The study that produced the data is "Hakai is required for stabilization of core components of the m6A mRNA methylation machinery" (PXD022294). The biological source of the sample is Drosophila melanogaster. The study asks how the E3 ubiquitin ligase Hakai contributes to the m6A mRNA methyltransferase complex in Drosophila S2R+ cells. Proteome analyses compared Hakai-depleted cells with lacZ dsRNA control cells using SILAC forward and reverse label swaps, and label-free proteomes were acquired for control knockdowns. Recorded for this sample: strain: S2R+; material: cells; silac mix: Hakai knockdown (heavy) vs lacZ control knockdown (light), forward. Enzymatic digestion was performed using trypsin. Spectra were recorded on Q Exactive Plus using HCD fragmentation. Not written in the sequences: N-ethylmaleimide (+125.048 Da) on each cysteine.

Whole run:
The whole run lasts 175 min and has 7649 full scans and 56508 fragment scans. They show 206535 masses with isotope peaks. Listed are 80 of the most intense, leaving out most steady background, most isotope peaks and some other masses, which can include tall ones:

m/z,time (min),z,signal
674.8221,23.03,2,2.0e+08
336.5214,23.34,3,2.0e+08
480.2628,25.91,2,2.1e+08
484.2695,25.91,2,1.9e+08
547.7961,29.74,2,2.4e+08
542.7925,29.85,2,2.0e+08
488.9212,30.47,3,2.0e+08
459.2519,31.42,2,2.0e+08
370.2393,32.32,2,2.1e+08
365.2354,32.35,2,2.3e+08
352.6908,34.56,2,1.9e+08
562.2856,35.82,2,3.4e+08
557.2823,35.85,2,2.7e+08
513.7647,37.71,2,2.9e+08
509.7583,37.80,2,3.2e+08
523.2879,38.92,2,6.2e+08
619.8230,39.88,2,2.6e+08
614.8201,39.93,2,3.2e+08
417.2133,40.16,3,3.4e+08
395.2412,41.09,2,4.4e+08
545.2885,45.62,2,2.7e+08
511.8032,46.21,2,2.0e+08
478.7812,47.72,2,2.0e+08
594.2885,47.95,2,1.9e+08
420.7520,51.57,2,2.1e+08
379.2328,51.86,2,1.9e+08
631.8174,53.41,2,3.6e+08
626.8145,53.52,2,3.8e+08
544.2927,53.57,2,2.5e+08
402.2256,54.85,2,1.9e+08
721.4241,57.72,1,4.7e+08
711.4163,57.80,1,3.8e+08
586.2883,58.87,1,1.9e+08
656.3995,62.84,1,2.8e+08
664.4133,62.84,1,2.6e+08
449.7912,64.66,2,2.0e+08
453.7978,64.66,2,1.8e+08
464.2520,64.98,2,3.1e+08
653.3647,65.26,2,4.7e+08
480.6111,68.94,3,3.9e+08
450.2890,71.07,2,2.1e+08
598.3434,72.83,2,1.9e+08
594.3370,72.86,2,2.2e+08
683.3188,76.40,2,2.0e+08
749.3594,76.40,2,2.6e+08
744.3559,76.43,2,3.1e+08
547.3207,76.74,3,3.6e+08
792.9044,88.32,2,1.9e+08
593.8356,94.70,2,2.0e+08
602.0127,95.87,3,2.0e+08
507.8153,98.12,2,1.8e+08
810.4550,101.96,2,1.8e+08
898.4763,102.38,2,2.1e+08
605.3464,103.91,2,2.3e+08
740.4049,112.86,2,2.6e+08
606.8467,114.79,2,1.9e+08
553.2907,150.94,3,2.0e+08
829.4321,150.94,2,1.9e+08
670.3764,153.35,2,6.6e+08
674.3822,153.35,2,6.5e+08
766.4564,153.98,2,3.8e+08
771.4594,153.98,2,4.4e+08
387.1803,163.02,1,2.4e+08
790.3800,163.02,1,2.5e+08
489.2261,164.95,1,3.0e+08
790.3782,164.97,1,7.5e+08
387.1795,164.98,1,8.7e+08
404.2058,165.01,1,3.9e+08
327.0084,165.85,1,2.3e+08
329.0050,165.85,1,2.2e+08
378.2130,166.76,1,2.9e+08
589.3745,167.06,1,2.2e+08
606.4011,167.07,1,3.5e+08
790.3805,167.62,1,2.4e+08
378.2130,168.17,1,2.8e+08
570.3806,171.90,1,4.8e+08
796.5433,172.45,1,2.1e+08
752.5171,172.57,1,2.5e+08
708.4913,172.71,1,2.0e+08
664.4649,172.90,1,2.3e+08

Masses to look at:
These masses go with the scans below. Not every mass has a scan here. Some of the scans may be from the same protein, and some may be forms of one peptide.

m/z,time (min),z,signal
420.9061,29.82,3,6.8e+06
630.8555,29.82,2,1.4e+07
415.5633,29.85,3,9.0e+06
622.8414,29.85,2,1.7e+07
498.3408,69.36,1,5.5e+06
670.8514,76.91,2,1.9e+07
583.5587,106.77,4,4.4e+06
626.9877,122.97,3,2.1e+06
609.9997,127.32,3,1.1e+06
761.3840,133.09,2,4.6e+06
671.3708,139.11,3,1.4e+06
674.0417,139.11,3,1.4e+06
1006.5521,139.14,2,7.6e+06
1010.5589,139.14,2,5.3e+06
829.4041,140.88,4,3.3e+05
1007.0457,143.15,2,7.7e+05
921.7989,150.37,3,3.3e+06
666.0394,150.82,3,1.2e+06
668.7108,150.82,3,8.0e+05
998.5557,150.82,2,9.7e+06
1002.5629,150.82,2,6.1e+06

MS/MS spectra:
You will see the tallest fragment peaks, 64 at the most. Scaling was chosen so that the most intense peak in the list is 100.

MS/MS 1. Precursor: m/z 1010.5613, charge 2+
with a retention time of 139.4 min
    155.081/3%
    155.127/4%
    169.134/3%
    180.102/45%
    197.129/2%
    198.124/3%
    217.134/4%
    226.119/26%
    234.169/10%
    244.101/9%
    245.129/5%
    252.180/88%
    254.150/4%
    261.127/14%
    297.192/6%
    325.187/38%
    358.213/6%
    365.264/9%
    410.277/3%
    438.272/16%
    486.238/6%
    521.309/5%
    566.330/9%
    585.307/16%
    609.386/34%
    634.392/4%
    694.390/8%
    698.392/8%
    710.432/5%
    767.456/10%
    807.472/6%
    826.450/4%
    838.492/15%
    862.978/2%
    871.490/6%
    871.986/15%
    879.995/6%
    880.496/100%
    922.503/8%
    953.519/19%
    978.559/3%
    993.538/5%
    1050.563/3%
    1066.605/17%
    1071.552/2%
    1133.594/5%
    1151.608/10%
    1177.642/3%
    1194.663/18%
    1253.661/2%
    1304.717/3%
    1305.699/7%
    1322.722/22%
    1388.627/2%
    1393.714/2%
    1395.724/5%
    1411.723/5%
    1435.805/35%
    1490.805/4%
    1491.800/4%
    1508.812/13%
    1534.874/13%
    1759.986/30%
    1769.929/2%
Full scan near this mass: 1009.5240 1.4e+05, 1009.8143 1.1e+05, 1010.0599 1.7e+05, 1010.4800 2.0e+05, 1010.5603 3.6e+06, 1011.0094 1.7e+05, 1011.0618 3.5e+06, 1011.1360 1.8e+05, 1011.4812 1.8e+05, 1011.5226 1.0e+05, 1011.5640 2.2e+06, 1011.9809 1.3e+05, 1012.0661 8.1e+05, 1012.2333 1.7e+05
Best hit: LM[+15.9949]PQVLQQLDAGTPFIPK[+8.0142] (almost certain, 99%)
Source protein: Carboxylic ester hydrolase (alpha-Est7, Q9VIB5)
Interpreted peaks:
- 155.127: y1
- 197.129: b2-CH4SO
- 198.124: internal PQ-CO
- 217.134: internal PF-CO
- 226.119: internal PQ
- 234.169: y2-H2O
- 245.129: internal PF
- 252.180: y2
- 261.127: b2
- 325.187: internal PQV
- 358.213: internal PFI
- 365.264: y3
- 438.272: internal PQVL
- 486.238: b4
- 521.309: b5-CH4SO
- 566.330: internal PQVLQ
- 585.307: b5
- 609.386: y5
- 634.392: b6-CH4SO
- 694.390: internal PQVLQQ
- 698.392: b6
- 710.432: y6
- 767.456: y7
- 826.450: b7
- 838.492: y8
- 871.490: y16-H2O++
- 871.986: y16-NH3++
- 880.496: y16++
- 953.519: y9
- 978.559: prec-CH4SO++
- 1050.563: b9-NH3
- 1066.605: y10
- 1177.642: y11-NH3
- 1194.663: y11
- 1253.661: b11
- 1304.717: y12-H2O
- 1305.699: y12-NH3
- 1322.722: y12
- 1393.714: b13-H2O
- 1411.723: b13
- 1435.805: y13
- 1534.874: y14
- 1759.986: y16

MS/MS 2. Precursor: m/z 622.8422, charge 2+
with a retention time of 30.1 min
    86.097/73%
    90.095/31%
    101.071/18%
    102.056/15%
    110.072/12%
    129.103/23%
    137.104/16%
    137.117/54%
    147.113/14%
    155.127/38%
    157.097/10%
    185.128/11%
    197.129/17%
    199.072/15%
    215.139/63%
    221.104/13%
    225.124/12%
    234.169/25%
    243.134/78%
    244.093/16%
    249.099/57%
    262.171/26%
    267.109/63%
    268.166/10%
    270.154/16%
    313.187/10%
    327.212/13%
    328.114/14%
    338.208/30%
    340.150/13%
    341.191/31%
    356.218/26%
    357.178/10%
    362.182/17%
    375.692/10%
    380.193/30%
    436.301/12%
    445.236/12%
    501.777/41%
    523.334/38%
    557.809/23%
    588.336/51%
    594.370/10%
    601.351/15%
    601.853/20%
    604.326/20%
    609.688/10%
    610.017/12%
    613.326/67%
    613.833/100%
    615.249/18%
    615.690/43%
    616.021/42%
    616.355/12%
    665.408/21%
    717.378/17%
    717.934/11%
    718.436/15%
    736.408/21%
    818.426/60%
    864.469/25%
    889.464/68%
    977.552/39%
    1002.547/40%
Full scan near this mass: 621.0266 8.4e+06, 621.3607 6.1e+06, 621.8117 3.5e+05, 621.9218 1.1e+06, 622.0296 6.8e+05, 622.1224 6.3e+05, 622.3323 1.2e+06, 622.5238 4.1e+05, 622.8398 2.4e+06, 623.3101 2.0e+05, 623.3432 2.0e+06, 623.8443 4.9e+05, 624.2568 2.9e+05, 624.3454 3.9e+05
Best hit: ELLATEPSKEK (almost certain, 99%)
Source protein: Carboxylic ester hydrolase (alpha-Est7, Q9VIB5)
Interpreted peaks:
- 86.097: immonium L/I
- 102.056: a1
- 129.103: y1-H2O
- 147.113: y1
- 215.139: a2
- 225.124: b2-H2O
- 243.134: b2
- 313.187: internal PSK
- 338.208: b3-H2O
- 356.218: b3
- 445.236: y8++
- 501.777: y9++
- 588.336: y5
- 613.833: prec-H2O++
- 717.378: y6
- 818.426: y7
- 889.464: y8
- 1002.547: y9

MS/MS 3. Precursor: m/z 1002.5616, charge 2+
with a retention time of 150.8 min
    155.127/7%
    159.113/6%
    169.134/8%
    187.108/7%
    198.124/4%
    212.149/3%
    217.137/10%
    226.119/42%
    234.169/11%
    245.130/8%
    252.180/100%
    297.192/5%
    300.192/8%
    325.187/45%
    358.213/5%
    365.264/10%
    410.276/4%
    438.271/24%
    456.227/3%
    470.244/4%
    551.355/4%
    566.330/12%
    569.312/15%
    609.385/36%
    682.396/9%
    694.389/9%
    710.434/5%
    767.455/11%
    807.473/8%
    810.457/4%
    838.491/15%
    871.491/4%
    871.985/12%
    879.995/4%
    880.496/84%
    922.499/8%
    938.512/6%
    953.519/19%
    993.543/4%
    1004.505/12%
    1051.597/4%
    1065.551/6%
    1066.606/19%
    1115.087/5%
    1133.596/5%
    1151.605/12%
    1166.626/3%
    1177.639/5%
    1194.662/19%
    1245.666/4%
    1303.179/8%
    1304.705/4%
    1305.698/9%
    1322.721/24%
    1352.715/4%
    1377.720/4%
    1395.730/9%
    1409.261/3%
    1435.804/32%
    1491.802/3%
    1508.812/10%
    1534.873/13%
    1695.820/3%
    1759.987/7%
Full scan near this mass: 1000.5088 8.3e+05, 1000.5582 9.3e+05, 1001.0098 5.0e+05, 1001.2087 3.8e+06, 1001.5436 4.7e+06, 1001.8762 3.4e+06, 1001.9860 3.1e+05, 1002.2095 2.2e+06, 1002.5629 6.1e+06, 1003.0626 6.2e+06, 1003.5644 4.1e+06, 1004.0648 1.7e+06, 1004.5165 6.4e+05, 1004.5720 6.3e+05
Compared with scan 1, this peptide measures about 16.00 Da lighter. The peaks in common include that scan's y9, y10, y11, y12, y13, y14, y16 and y16++. Shifted by that mass: scan 1's b2 to 245.130, b4 to 470.244, b5 to 569.312, b6 to 682.396, b7 to 810.457.
Best hit: LMPQVLQQLDAGTPFIPK[+8.0142] (almost certain, 99%)
Source protein: Carboxylic ester hydrolase (alpha-Est7, Q9VIB5)
Interpreted peaks:
- 155.127: y1
- 198.124: internal PQ-CO
- 217.137: a2
- 226.119: internal PQ
- 234.169: y2-H2O
- 245.130: b2
- 252.180: y2
- 325.187: internal PQV
- 358.213: internal PFI
- 365.264: y3
- 438.271: internal PQVL
- 456.227: internal MPQV
- 470.244: b4
- 566.330: internal PQVLQ
- 569.312: b5
- 609.385: y5
- 682.396: b6
- 694.389: internal PQVLQQ
- 710.434: y6
- 767.455: y7
- 810.457: b7
- 838.491: y8
- 871.491: y16-H2O++
- 871.985: y16-NH3++
- 880.496: y16++
- 938.512: b8
- 953.519: y9
- 1051.597: b9
- 1066.606: y10
- 1166.626: b10
- 1177.639: y11-NH3
- 1194.662: y11
- 1304.705: y12-H2O
- 1305.698: y12-NH3
- 1322.721: y12
- 1377.720: b13-H2O
- 1395.730: b13
- 1435.804: y13
- 1534.873: y14
- 1759.987: y16

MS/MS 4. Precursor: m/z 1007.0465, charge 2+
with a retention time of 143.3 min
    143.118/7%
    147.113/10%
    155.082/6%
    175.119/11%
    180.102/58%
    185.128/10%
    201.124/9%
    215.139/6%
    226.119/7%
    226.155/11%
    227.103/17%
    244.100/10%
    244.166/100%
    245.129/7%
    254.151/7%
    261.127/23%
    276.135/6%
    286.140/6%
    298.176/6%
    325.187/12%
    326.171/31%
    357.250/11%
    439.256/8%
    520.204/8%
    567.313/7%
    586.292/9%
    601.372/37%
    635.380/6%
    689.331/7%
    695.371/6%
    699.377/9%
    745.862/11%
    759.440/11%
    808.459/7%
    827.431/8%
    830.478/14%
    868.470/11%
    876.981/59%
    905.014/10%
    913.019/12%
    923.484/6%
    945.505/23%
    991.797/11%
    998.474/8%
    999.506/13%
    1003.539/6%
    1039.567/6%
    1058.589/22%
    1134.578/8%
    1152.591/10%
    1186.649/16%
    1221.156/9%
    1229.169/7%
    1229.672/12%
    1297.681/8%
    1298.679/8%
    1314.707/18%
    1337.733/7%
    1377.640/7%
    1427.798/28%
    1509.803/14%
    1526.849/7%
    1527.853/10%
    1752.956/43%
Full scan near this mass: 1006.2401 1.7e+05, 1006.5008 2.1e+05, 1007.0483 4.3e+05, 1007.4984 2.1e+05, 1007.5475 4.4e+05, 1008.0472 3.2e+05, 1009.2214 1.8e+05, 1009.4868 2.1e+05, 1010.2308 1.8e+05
Relative to scan 1, this peptide measures about 7.03 Da lighter. The peaks in common include scan 1's b2. Shifted by that mass, divided by the ion's charge: that scan's y16 to 1752.956, y16++ to 876.981.
Best hit: LM[+15.9949]PQ[+0.9840]VLQQLDAGTPFIPK (highly likely, 95%)
Source protein: Carboxylic ester hydrolase (alpha-Est7, Q9VIB5)
Interpreted peaks:
- 147.113: y1
- 226.155: y2-H2O
- 227.103: internal PQ[+0.9840]
- 244.166: y2
- 245.129: internal PF
- 261.127: b2
- 326.171: internal PQ[+0.9840]V
- 357.250: y3
- 439.256: internal PQ[+0.9840]VL
- 567.313: internal PQ[+0.9840]VLQ
- 586.292: b5
- 601.372: y5
- 635.380: b6-CH4SO
- 695.371: internal PQ[+0.9840]VLQQ
- 699.377: b6
- 759.440: y7
- 827.431: b7
- 830.478: y8
- 868.470: y16-NH3++
- 876.981: y16++
- 945.505: y9
- 1058.589: y10
- 1186.649: y11
- 1297.681: y12-NH3
- 1298.679: y12-NH3 M+1
- 1314.707: y12
- 1427.798: y13
- 1526.849: y14
- 1527.853: y14 M+1
- 1752.956: y16

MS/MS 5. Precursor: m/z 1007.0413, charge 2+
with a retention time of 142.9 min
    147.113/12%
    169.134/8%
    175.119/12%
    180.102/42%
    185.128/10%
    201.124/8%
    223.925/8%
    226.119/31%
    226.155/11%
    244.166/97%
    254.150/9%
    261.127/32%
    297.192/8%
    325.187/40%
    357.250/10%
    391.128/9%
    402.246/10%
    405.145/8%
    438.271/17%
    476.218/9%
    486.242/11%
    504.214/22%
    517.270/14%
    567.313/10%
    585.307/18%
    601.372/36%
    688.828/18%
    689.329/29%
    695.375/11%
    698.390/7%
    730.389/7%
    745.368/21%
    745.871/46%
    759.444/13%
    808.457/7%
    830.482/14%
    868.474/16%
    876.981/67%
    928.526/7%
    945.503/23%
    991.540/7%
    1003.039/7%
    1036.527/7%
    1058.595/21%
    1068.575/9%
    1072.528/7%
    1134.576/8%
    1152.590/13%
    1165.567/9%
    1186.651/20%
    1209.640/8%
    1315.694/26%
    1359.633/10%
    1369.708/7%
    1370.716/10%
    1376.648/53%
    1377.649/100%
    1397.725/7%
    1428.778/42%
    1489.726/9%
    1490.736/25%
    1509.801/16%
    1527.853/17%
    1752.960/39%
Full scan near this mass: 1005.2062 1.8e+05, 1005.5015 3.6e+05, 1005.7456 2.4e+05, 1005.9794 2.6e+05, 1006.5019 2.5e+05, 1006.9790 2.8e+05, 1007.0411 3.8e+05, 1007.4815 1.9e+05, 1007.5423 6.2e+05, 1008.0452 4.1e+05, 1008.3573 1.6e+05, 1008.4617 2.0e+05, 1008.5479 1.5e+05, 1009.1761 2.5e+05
Same precursor as scan 4 and at about the same time. A modification may sit on another residue here, which would move the fragments between the two sites. Shared peaks include scan 4's y5, y7, y8, y9, y10, y11, y16 and y16++.
Best hit: LM[+15.9949]PQVLQ[+0.9840]QLDAGTPFIPK (almost certain, 98%)
Source protein: Carboxylic ester hydrolase (alpha-Est7, Q9VIB5)
Interpreted peaks:
- 147.113: y1
- 226.119: internal PQ
- 226.155: y2-H2O
- 244.166: y2
- 261.127: b2
- 325.187: internal PQV
- 357.250: y3
- 438.271: internal PQVL
- 486.242: b4
- 567.313: internal PQVLQ[+0.9840]
- 585.307: b5
- 601.372: y5
- 695.375: internal PQVLQ[+0.9840]Q
- 698.390: b6
- 759.444: y7
- 830.482: y8
- 868.474: y16-NH3++
- 876.981: y16++
- 945.503: y9
- 1058.595: y10
- 1068.575: b9
- 1186.651: y11
- 1315.694: y12
- 1428.778: y13
- 1527.853: y14
- 1752.960: y16

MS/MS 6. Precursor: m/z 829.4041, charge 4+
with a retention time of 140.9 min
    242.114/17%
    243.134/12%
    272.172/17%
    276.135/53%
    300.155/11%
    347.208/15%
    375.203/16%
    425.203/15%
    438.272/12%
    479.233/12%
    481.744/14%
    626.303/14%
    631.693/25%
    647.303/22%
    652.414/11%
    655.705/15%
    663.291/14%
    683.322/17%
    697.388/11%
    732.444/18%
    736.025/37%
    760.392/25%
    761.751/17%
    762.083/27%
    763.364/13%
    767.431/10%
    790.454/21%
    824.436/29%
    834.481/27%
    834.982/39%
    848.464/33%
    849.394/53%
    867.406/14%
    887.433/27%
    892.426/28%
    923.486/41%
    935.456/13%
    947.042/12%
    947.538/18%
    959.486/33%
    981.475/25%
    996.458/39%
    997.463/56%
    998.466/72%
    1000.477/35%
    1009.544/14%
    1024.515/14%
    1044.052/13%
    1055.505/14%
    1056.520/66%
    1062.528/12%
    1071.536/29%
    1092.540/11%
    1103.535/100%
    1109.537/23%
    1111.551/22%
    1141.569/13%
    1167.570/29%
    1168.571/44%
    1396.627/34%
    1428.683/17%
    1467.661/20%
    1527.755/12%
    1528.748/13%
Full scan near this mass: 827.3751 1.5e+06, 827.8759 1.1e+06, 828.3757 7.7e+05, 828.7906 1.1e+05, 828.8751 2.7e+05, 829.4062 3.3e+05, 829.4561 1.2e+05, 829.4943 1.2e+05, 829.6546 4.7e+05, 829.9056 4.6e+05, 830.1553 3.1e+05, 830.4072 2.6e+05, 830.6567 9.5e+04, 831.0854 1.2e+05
Best hit: IM[+15.9949]FAFGPSLEPFSTPECVISKPPKEM[+31.9898]MK (less likely, 20%) or IM[+15.9949]FAFGPSLEPFSTPECVISKPPKEMM[+31.9898]K (less likely, 15%)
Positional isomers that this scan does not fully resolve.
Source protein: Carboxylic ester hydrolase (alpha-Est7, Q9VIB5), if the peptide is right
Interpreted peaks (top candidate):
- 242.114: internal GPS
- 276.135: internal AFG
- 479.233: b4
- 626.303: b5
- 683.322: b6
- 736.025: y18+++
- 849.394: b8-H2O
- 867.406: b8
- 887.433: y14++
- 892.426: y7
- 981.475: y16++
- 1103.535: y18++
- 1109.537: b10

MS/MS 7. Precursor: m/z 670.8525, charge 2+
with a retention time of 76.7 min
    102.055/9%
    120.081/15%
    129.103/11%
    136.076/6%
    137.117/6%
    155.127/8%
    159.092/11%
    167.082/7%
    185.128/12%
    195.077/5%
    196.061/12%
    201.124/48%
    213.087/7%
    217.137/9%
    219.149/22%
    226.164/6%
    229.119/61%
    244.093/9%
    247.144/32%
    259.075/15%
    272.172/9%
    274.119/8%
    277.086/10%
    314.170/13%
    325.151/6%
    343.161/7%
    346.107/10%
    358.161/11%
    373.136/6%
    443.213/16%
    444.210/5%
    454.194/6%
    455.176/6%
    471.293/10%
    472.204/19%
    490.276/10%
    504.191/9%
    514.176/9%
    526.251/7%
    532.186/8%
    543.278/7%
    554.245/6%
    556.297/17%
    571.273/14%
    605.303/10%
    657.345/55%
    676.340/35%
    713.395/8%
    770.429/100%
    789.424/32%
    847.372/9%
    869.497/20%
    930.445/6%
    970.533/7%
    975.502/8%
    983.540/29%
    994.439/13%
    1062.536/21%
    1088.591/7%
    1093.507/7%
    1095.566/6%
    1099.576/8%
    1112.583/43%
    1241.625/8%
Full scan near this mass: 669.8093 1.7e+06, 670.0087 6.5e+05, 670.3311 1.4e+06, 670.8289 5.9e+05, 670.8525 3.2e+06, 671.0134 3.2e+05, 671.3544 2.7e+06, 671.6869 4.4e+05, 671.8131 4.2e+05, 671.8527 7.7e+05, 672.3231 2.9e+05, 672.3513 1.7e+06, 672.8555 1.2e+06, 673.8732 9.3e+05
Best hit: VEENVLTLEER[+10.0083] (almost certain, 99%)
Source protein: Carboxylic ester hydrolase (alpha-Est7, Q9VIB5)
Interpreted peaks:
- 102.055: immonium E
- 185.128: y1
- 201.124: a2
- 229.119: b2
- 244.093: internal EN
- 314.170: y2
- 325.151: internal ENV-H2O
- 343.161: internal ENV
- 358.161: b3
- 373.136: internal EEN
- 443.213: y3
- 444.210: a4
- 454.194: b4-H2O
- 455.176: b4-NH3
- 472.204: b4
- 543.278: a5
- 554.245: b5-NH3
- 556.297: y4
- 571.273: b5
- 657.345: y5
- 770.429: y6
- 869.497: y7
- 983.540: y8
- 1095.566: y9-NH3
- 1112.583: y9
- 1241.625: y10

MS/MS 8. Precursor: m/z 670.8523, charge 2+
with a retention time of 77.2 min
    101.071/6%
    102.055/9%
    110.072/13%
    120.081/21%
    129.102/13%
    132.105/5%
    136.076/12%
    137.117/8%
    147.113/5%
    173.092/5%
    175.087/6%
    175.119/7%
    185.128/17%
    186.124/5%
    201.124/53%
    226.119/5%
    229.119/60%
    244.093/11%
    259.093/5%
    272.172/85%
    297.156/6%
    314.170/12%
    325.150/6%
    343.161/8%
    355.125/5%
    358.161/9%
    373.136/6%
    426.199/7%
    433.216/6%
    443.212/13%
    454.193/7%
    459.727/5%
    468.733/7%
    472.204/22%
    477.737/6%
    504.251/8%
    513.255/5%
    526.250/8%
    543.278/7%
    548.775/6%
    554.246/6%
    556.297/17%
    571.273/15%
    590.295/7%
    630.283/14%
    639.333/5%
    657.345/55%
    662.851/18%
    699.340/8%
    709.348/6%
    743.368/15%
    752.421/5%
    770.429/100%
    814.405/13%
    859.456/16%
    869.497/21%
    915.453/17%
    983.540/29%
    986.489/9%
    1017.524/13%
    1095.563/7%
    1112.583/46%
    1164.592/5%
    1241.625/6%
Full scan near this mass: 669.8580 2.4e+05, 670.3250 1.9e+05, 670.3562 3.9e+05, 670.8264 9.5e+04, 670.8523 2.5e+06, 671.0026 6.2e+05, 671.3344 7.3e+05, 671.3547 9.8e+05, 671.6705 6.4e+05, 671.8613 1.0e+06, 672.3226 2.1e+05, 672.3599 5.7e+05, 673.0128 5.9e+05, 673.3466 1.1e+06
Same precursor as scan 7 and at about the same time. Shared peaks include that scan's y3, y4, y5, y6, y7, y8, y9 and y10.
Best hit: VEENVLTLEER[+10.0083] (almost certain, 99%)
Source protein: Carboxylic ester hydrolase (alpha-Est7, Q9VIB5)
Interpreted peaks:
- 102.055: immonium E
- 185.128: y1
- 201.124: a2
- 229.119: b2
- 244.093: internal EN
- 259.093: internal EE
- 314.170: y2
- 325.150: internal ENV-H2O
- 343.161: internal ENV
- 355.125: internal EEN-H2O
- 358.161: b3
- 373.136: internal EEN
- 443.212: y3
- 454.193: b4-H2O
- 472.204: b4
- 543.278: a5
- 554.246: b5-NH3
- 556.297: y4
- 571.273: b5
- 639.333: y5-H2O
- 657.345: y5
- 752.421: y6-H2O
- 770.429: y6
- 869.497: y7
- 983.540: y8
- 1095.563: y9-NH3
- 1112.583: y9
- 1241.625: y10

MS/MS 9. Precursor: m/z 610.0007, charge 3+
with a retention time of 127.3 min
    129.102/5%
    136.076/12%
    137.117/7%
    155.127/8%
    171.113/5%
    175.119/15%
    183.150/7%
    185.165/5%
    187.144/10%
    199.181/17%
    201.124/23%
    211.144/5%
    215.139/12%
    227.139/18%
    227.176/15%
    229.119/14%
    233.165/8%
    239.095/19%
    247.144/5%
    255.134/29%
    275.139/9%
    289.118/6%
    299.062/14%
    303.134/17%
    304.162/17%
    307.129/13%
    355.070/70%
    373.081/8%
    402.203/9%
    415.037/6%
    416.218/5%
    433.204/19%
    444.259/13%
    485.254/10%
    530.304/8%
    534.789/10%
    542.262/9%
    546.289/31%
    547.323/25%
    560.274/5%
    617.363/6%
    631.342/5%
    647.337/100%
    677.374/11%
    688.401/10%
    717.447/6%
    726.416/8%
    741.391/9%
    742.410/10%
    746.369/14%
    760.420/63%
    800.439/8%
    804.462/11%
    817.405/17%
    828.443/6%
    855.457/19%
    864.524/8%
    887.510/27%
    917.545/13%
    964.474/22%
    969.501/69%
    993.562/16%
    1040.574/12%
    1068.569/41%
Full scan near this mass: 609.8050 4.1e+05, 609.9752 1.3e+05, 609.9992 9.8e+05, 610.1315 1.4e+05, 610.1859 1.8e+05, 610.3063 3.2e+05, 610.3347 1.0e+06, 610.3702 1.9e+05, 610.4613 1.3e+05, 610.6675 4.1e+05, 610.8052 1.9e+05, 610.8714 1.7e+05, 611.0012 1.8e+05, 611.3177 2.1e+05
Best hit: DLIRVEENVLTLEER (almost certain, 99%)
Source protein: Carboxylic ester hydrolase (alpha-Est7, Q9VIB5)
Interpreted peaks:
- 175.119: y1
- 187.144: internal LT-CO
- 199.181: internal LI-CO
- 201.124: a2
- 215.139: internal LT
- 227.176: internal LI
- 229.119: b2
- 304.162: y2
- 433.204: y3
- 485.254: b8++
- 534.789: b9++
- 546.289: y4
- 647.337: y5
- 726.416: b6
- 742.410: y6-H2O
- 760.420: y6
- 800.439: y13++
- 855.457: b7
- 969.501: b8
- 1040.574: a9
- 1068.569: b9

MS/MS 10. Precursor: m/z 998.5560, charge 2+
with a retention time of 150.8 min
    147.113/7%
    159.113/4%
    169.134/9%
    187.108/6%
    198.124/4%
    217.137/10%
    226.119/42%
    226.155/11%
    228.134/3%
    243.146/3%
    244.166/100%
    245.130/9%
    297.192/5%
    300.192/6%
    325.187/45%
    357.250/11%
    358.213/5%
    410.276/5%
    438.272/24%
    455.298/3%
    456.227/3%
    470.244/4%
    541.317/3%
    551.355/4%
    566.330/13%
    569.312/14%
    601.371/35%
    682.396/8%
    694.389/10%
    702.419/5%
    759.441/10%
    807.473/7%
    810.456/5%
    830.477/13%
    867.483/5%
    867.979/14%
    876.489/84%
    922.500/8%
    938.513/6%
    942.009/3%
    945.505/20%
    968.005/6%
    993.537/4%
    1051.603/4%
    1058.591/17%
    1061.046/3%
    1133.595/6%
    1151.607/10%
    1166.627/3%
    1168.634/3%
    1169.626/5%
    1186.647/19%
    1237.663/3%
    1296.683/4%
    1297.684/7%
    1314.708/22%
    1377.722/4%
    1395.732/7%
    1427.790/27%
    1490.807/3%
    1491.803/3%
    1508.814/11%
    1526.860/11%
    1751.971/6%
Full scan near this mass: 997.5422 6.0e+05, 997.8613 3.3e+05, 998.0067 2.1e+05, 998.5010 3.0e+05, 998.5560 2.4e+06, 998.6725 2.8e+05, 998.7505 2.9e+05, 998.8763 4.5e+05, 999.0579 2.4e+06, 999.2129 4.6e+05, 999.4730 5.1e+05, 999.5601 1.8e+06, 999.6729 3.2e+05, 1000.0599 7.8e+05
Against scan 3, this peptide measures about 8.01 Da lighter. Shared peaks include that scan's b4, b5, b6, b7, b8, b9, b10 and b13. Shifted by that mass: that scan's y1 to 147.113, y2 to 244.166, y3 to 357.250, y5 to 601.371, y6 to 702.419.
Best hit: LMPQVLQQLDAGTPFIPK (almost certain, 99%)
Source protein: Carboxylic ester hydrolase (alpha-Est7, Q9VIB5)
Interpreted peaks:
- 147.113: y1
- 198.124: internal PQ-CO
- 217.137: a2
- 226.119: internal PQ
- 226.155: y2-H2O
- 228.134: internal QV
- 244.166: y2
- 245.130: b2
- 325.187: internal PQV
- 357.250: y3
- 358.213: internal PFI
- 438.272: internal PQVL
- 456.227: internal MPQV
- 470.244: b4
- 541.317: a5
- 566.330: internal PQVLQ
- 569.312: b5
- 601.371: y5
- 682.396: b6
- 694.389: internal PQVLQQ
- 702.419: y6
- 759.441: y7
- 810.456: b7
- 830.477: y8
- 867.483: y16-H2O++
- 867.979: y16-NH3++
- 876.489: y16++
- 938.513: b8
- 942.009: y17++
- 945.505: y9
- 1051.603: b9
- 1058.591: y10
- 1166.627: b10
- 1168.634: y11-H2O
- 1169.626: y11-NH3
- 1186.647: y11
- 1237.663: b11
- 1297.684: y12-NH3
- 1314.708: y12
- 1377.722: b13-H2O
- 1395.732: b13
- 1427.790: y13
- 1526.860: y14
- 1751.971: y16

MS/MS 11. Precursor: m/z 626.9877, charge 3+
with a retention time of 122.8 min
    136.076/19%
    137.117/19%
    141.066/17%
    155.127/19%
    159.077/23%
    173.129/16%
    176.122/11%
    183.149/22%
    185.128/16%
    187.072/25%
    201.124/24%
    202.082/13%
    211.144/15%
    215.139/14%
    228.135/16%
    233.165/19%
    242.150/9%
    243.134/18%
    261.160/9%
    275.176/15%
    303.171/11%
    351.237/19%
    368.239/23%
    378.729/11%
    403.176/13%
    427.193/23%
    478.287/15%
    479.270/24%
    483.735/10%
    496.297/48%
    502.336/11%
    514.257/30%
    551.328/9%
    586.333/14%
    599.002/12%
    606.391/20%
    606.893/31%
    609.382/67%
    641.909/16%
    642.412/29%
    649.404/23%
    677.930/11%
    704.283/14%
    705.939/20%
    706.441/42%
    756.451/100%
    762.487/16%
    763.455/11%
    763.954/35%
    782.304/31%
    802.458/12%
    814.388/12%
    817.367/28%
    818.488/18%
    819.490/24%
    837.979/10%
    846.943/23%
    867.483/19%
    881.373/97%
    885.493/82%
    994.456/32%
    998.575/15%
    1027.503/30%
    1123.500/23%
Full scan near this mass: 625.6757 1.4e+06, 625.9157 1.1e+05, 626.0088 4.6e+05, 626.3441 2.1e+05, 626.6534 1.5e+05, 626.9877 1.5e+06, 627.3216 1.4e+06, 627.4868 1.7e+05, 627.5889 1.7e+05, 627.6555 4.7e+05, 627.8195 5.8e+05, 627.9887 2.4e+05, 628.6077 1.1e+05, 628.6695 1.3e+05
Best hit: GEDNDK[+8.0142]DVLEFLQNVK[+8.0142] (almost certain, 99%)
Source protein: Carboxylic ester hydrolase (alpha-Est7, Q9VIB5)
Interpreted peaks:
- 137.117: y1-H2O
- 155.127: y1
- 159.077: a2
- 187.072: b2
- 215.139: internal LE-CO
- 233.165: internal FL-CO
- 242.150: internal LQ
- 243.134: internal LE
- 261.160: internal FL
- 368.239: y3
- 378.729: y6++
- 478.287: y4-H2O
- 479.270: y4-NH3
- 496.297: y4
- 609.382: y5
- 756.451: y6
- 782.304: b7
- 846.943: y14++
- 867.483: y7-H2O
- 881.373: b8
- 885.493: y7
- 994.456: b9
- 998.575: y8
- 1123.500: b10

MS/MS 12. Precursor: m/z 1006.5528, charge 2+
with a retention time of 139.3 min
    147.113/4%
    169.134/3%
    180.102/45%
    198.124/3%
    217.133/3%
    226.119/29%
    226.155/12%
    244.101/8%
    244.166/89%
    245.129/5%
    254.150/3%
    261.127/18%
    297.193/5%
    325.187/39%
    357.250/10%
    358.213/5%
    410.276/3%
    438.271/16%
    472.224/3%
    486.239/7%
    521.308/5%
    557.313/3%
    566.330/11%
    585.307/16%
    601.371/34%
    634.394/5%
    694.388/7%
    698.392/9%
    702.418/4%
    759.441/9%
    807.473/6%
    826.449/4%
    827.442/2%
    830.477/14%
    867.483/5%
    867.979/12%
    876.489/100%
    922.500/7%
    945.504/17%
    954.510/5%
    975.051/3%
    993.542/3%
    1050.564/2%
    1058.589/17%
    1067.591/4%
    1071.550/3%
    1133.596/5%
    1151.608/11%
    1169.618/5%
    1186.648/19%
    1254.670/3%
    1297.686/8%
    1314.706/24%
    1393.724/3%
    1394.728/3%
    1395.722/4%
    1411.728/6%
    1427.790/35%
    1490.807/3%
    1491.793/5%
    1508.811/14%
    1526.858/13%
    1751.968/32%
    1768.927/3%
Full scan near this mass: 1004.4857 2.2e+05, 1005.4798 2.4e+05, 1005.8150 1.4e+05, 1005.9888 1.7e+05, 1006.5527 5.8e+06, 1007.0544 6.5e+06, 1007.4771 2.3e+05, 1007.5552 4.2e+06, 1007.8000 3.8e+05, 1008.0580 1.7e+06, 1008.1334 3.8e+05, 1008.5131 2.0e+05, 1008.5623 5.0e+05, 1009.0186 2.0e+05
Compared with scan 5, the neutral mass is about 0.98 Da lighter. Shared peaks include scan 5's y2, y3, y5, y7, y8, y9, y10 and y11. Shifted by that mass: scan 5's b9 to 1067.591, y12 to 1314.706, y13 to 1427.790, y14 to 1526.858, y16 to 1751.968.
Best hit: LM[+15.9949]PQVLQQLDAGTPFIPK (almost certain, 99%)
Source protein: Carboxylic ester hydrolase (alpha-Est7, Q9VIB5)
Interpreted peaks:
- 147.113: y1
- 198.124: internal PQ-CO
- 217.133: internal PF-CO
- 226.119: internal PQ
- 226.155: y2-H2O
- 244.166: y2
- 245.129: internal PF
- 261.127: b2
- 325.187: internal PQV
- 357.250: y3
- 358.213: internal PFI
- 438.271: internal PQVL
- 472.224: internal M[+15.9949]PQV
- 486.239: b4
- 521.308: b5-CH4SO
- 557.313: a5
- 566.330: internal PQVLQ
- 585.307: b5
- 601.371: y5
- 634.394: b6-CH4SO
- 694.388: internal PQVLQQ
- 698.392: b6
- 702.418: y6
- 759.441: y7
- 826.449: b7
- 830.477: y8
- 867.483: y16-H2O++
- 867.979: y16-NH3++
- 876.489: y16++
- 945.504: y9
- 954.510: b8
- 1050.564: b9-NH3
- 1058.589: y10
- 1067.591: b9
- 1169.618: y11-NH3
- 1186.648: y11
- 1297.686: y12-NH3
- 1314.706: y12
- 1393.724: b13-H2O
- 1394.728: b13-H2O M+1
- 1411.728: b13
- 1427.790: y13
- 1526.858: y14
- 1751.968: y16
- 1768.927: b16

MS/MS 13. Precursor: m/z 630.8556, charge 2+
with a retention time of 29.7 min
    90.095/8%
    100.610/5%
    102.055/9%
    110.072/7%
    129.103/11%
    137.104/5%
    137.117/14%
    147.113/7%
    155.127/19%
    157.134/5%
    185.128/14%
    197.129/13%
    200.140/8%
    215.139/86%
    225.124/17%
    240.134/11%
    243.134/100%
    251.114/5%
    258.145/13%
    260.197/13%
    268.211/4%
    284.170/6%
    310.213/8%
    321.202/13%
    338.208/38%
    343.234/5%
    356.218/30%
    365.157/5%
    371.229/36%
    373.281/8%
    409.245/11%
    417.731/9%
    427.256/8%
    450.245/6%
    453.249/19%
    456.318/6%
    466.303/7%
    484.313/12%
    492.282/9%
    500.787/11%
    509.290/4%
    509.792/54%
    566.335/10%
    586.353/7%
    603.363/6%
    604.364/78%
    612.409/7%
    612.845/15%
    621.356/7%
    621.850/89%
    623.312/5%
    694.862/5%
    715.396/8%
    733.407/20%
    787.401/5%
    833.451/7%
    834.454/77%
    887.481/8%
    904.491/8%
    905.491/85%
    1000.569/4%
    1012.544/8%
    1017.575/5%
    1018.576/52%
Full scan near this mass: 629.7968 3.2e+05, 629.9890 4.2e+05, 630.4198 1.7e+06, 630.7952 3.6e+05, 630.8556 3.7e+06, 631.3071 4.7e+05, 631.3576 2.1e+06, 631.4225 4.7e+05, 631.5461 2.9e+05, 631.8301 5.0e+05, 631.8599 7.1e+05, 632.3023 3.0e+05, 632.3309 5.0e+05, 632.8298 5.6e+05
Compared with scan 2, this peptide measures about 16.03 Da heavier. Recurring here: that scan's b2 and b3. Shifted by that mass, divided by the ion's charge: scan 2's y5 to 604.364, y6 to 733.407, y7 to 834.454, y8 to 905.491, y8++ to 453.249.
Best hit: ELLATEPSK[+8.0142]EK[+8.0142] (almost certain, 99%)
Source protein: Carboxylic ester hydrolase (alpha-Est7, Q9VIB5)
Interpreted peaks:
- 102.055: a1
- 137.117: y1-H2O
- 155.127: y1
- 157.134: internal LA-CO
- 185.128: internal LA
- 215.139: a2
- 225.124: b2-H2O
- 243.134: b2
- 284.170: y2
- 321.202: internal PSK[+8.0142]
- 338.208: b3-H2O
- 356.218: b3
- 409.245: b4-H2O
- 417.731: y7++
- 427.256: b4
- 450.245: internal EPSK[+8.0142]
- 453.249: y8++
- 500.787: y9-H2O++
- 509.792: y9++
- 566.335: y10++
- 586.353: y5-H2O
- 604.364: y5
- 621.850: prec-H2O++
- 715.396: y6-H2O
- 733.407: y6
- 834.454: y7
- 887.481: y8-H2O
- 905.491: y8
- 1000.569: y9-H2O
- 1018.576: y9

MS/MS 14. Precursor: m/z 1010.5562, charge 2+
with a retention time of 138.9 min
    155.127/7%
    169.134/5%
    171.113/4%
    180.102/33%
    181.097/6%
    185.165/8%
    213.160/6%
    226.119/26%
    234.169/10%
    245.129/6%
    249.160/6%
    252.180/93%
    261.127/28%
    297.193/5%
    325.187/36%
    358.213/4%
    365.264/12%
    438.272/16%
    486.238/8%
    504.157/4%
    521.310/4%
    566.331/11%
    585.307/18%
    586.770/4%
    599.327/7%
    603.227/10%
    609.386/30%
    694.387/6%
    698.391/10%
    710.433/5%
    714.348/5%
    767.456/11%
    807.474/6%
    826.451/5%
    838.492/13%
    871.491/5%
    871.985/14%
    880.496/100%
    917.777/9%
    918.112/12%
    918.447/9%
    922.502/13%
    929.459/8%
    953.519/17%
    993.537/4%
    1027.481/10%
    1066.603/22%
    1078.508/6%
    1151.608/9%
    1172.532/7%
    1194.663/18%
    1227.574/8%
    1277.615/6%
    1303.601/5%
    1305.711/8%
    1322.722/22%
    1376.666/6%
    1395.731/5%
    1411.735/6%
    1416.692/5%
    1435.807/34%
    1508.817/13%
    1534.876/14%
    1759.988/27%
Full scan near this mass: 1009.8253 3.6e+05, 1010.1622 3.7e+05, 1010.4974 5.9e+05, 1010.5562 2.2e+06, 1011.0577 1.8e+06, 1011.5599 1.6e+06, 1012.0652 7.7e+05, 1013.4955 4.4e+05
The same precursor as scan 1 and at about the same time. The peaks in common include that scan's y9, y10, y11, y12, y13, y14, y16 and y16++.
Best hit: LM[+15.9949]PQVLQQLDAGTPFIPK[+8.0142] (almost certain, 99%)
Source protein: Carboxylic ester hydrolase (alpha-Est7, Q9VIB5)
Interpreted peaks:
- 155.127: y1
- 185.165: internal VL-CO
- 213.160: internal VL
- 226.119: internal PQ
- 234.169: y2-H2O
- 245.129: internal PF
- 252.180: y2
- 261.127: b2
- 325.187: internal PQV
- 358.213: internal PFI
- 365.264: y3
- 438.272: internal PQVL
- 486.238: b4
- 521.310: b5-CH4SO
- 566.331: internal PQVLQ
- 585.307: b5
- 609.386: y5
- 694.387: internal PQVLQQ
- 698.391: b6
- 710.433: y6
- 767.456: y7
- 826.451: b7
- 838.492: y8
- 871.491: y16-H2O++
- 871.985: y16-NH3++
- 880.496: y16++
- 953.519: y9
- 1066.603: y10
- 1194.663: y11
- 1322.722: y12
- 1411.735: b13
- 1435.807: y13
- 1534.876: y14
- 1759.988: y16

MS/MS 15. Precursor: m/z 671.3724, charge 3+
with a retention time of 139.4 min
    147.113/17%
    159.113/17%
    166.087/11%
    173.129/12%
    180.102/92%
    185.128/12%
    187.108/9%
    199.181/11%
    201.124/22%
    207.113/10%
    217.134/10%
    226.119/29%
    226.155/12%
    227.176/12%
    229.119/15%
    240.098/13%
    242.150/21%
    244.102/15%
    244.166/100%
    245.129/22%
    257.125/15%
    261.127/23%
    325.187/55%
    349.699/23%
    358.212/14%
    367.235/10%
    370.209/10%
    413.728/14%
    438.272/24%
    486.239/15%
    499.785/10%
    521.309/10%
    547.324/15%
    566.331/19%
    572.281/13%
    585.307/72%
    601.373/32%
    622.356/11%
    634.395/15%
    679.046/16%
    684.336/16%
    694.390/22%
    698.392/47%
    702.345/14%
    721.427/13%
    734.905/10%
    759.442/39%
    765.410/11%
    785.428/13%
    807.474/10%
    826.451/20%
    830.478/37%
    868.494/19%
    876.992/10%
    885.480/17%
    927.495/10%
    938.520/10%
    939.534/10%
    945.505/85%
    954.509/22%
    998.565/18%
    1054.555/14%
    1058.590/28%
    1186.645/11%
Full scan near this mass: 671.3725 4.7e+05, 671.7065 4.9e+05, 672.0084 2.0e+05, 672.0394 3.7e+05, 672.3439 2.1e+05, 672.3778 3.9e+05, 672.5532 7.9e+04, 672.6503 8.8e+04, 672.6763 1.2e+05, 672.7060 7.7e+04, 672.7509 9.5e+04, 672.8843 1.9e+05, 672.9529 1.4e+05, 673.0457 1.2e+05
The same neutral mass as scan 12, in a different charge state and at about the same time. The peaks in common include that scan's y1, y2, y5, y7, y8, y9, y10 and y11.
Best hit: LM[+15.9949]PQVLQQLDAGTPFIPK (almost certain, 99%)
Source protein: Carboxylic ester hydrolase (alpha-Est7, Q9VIB5)
Interpreted peaks:
- 147.113: y1
- 201.124: internal LD-CO
- 217.134: internal PF-CO
- 226.119: internal PQ
- 226.155: y2-H2O
- 229.119: internal LD
- 242.150: internal LQ
- 244.166: y2
- 245.129: internal PF
- 257.125: internal QQ
- 261.127: b2
- 325.187: internal PQV
- 358.212: internal PFI
- 370.209: internal LQQ
- 438.272: internal PQVL
- 486.239: b4
- 521.309: b5-CH4SO
- 566.331: internal PQVLQ
- 585.307: b5
- 601.373: y5
- 634.395: b6-CH4SO
- 694.390: internal PQVLQQ
- 698.392: b6
- 759.442: y7
- 826.451: b7
- 830.478: y8
- 927.495: y9-H2O
- 945.505: y9
- 954.509: b8
- 1058.590: y10
- 1186.645: y11

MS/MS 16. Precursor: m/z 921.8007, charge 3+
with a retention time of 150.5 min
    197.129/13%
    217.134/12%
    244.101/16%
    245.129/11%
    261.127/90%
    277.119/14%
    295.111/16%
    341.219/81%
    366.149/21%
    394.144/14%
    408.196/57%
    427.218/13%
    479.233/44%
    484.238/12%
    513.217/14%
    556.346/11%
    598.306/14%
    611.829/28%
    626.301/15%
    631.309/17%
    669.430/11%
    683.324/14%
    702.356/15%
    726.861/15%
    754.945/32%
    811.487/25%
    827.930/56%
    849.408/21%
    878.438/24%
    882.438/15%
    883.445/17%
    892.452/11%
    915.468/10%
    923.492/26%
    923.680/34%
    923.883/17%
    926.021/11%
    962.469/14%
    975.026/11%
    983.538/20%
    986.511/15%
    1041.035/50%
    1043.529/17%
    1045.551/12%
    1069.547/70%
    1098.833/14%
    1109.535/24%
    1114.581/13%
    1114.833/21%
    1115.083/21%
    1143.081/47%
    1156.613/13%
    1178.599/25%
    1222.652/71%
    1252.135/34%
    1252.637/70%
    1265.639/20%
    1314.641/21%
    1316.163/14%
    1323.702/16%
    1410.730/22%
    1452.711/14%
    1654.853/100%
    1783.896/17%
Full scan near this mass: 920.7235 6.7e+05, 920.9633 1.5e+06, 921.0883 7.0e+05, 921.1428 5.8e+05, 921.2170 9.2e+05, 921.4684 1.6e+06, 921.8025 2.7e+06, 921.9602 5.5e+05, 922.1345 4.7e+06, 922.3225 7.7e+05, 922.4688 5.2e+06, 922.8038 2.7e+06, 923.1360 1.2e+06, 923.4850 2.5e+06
Best hit: IM[+15.9949]FAFGPSLEPFSTPECVISKPPK (almost certain, 99%)
Source protein: Carboxylic ester hydrolase (alpha-Est7, Q9VIB5)
Interpreted peaks:
- 197.129: b2-CH4SO
- 217.134: internal PF-CO
- 245.129: internal PF
- 261.127: b2
- 295.111: internal M[+15.9949]F
- 341.219: y3
- 366.149: internal M[+15.9949]FA
- 408.196: b3
- 427.218: internal PSLE
- 479.233: b4
- 513.217: internal M[+15.9949]FAF
- 556.346: y5
- 598.306: a5
- 611.829: y10++
- 626.301: b5
- 669.430: y6
- 683.324: b6
- 827.930: y14++
- 883.445: y15-H2O++
- 892.452: y15++
- 1041.035: y18++
- 1069.547: y19++
- 1109.535: b10
- 1143.081: y20++
- 1178.599: y21++
- 1222.652: y10
- 1252.135: y22++
- 1252.637: y22++ M+1
- 1323.702: y11
- 1410.730: y12
- 1654.853: y14
- 1783.896: y15

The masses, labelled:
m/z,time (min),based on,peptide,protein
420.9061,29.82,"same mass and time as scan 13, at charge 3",ELLATEPSK[+8.0142]EK[+8.0142],alpha-Est7
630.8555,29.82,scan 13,ELLATEPSK[+8.0142]EK[+8.0142],alpha-Est7
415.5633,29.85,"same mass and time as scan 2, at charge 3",ELLATEPSKEK,alpha-Est7
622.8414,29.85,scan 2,ELLATEPSKEK,alpha-Est7
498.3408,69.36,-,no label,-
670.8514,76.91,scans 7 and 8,VEENVLTLEER[+10.0083],alpha-Est7
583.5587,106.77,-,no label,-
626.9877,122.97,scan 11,GEDNDK[+8.0142]DVLEFLQNVK[+8.0142],alpha-Est7
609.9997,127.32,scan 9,DLIRVEENVLTLEER,alpha-Est7
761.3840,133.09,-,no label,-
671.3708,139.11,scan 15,LM[+15.9949]PQVLQQLDAGTPFIPK,alpha-Est7
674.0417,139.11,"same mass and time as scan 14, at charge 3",LM[+15.9949]PQVLQQLDAGTPFIPK[+8.0142],alpha-Est7
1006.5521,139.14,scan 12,LM[+15.9949]PQVLQQLDAGTPFIPK,alpha-Est7
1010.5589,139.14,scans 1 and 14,LM[+15.9949]PQVLQQLDAGTPFIPK[+8.0142],alpha-Est7
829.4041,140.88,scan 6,IM[+15.9949]FAFGPSLEPFSTPECVISKPPKEM[+31.9898]MK (only a guess),"alpha-Est7, if the peptide is right"
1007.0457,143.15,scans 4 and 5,LM[+15.9949]PQVLQ[+0.9840]QLDAGTPFIPK,alpha-Est7
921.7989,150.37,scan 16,IM[+15.9949]FAFGPSLEPFSTPECVISKPPK,alpha-Est7
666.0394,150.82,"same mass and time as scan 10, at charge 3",LMPQVLQQLDAGTPFIPK,alpha-Est7
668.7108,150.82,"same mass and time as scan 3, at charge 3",LMPQVLQQLDAGTPFIPK[+8.0142],alpha-Est7
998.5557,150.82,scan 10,LMPQVLQQLDAGTPFIPK,alpha-Est7
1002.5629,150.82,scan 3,LMPQVLQQLDAGTPFIPK[+8.0142],alpha-Est7

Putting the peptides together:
- Scans 1, 2, 3, 4, 5, 7, 8, 9, 10, 11, 12, 13, 14, 15 and 16: 6 peptides of Carboxylic ester hydrolase (alpha-Est7, Q9VIB5). These scans cover residues 272-287, 290-304, 308-331 and 362-390 of its 572 residues. Scan 6 may belong here too.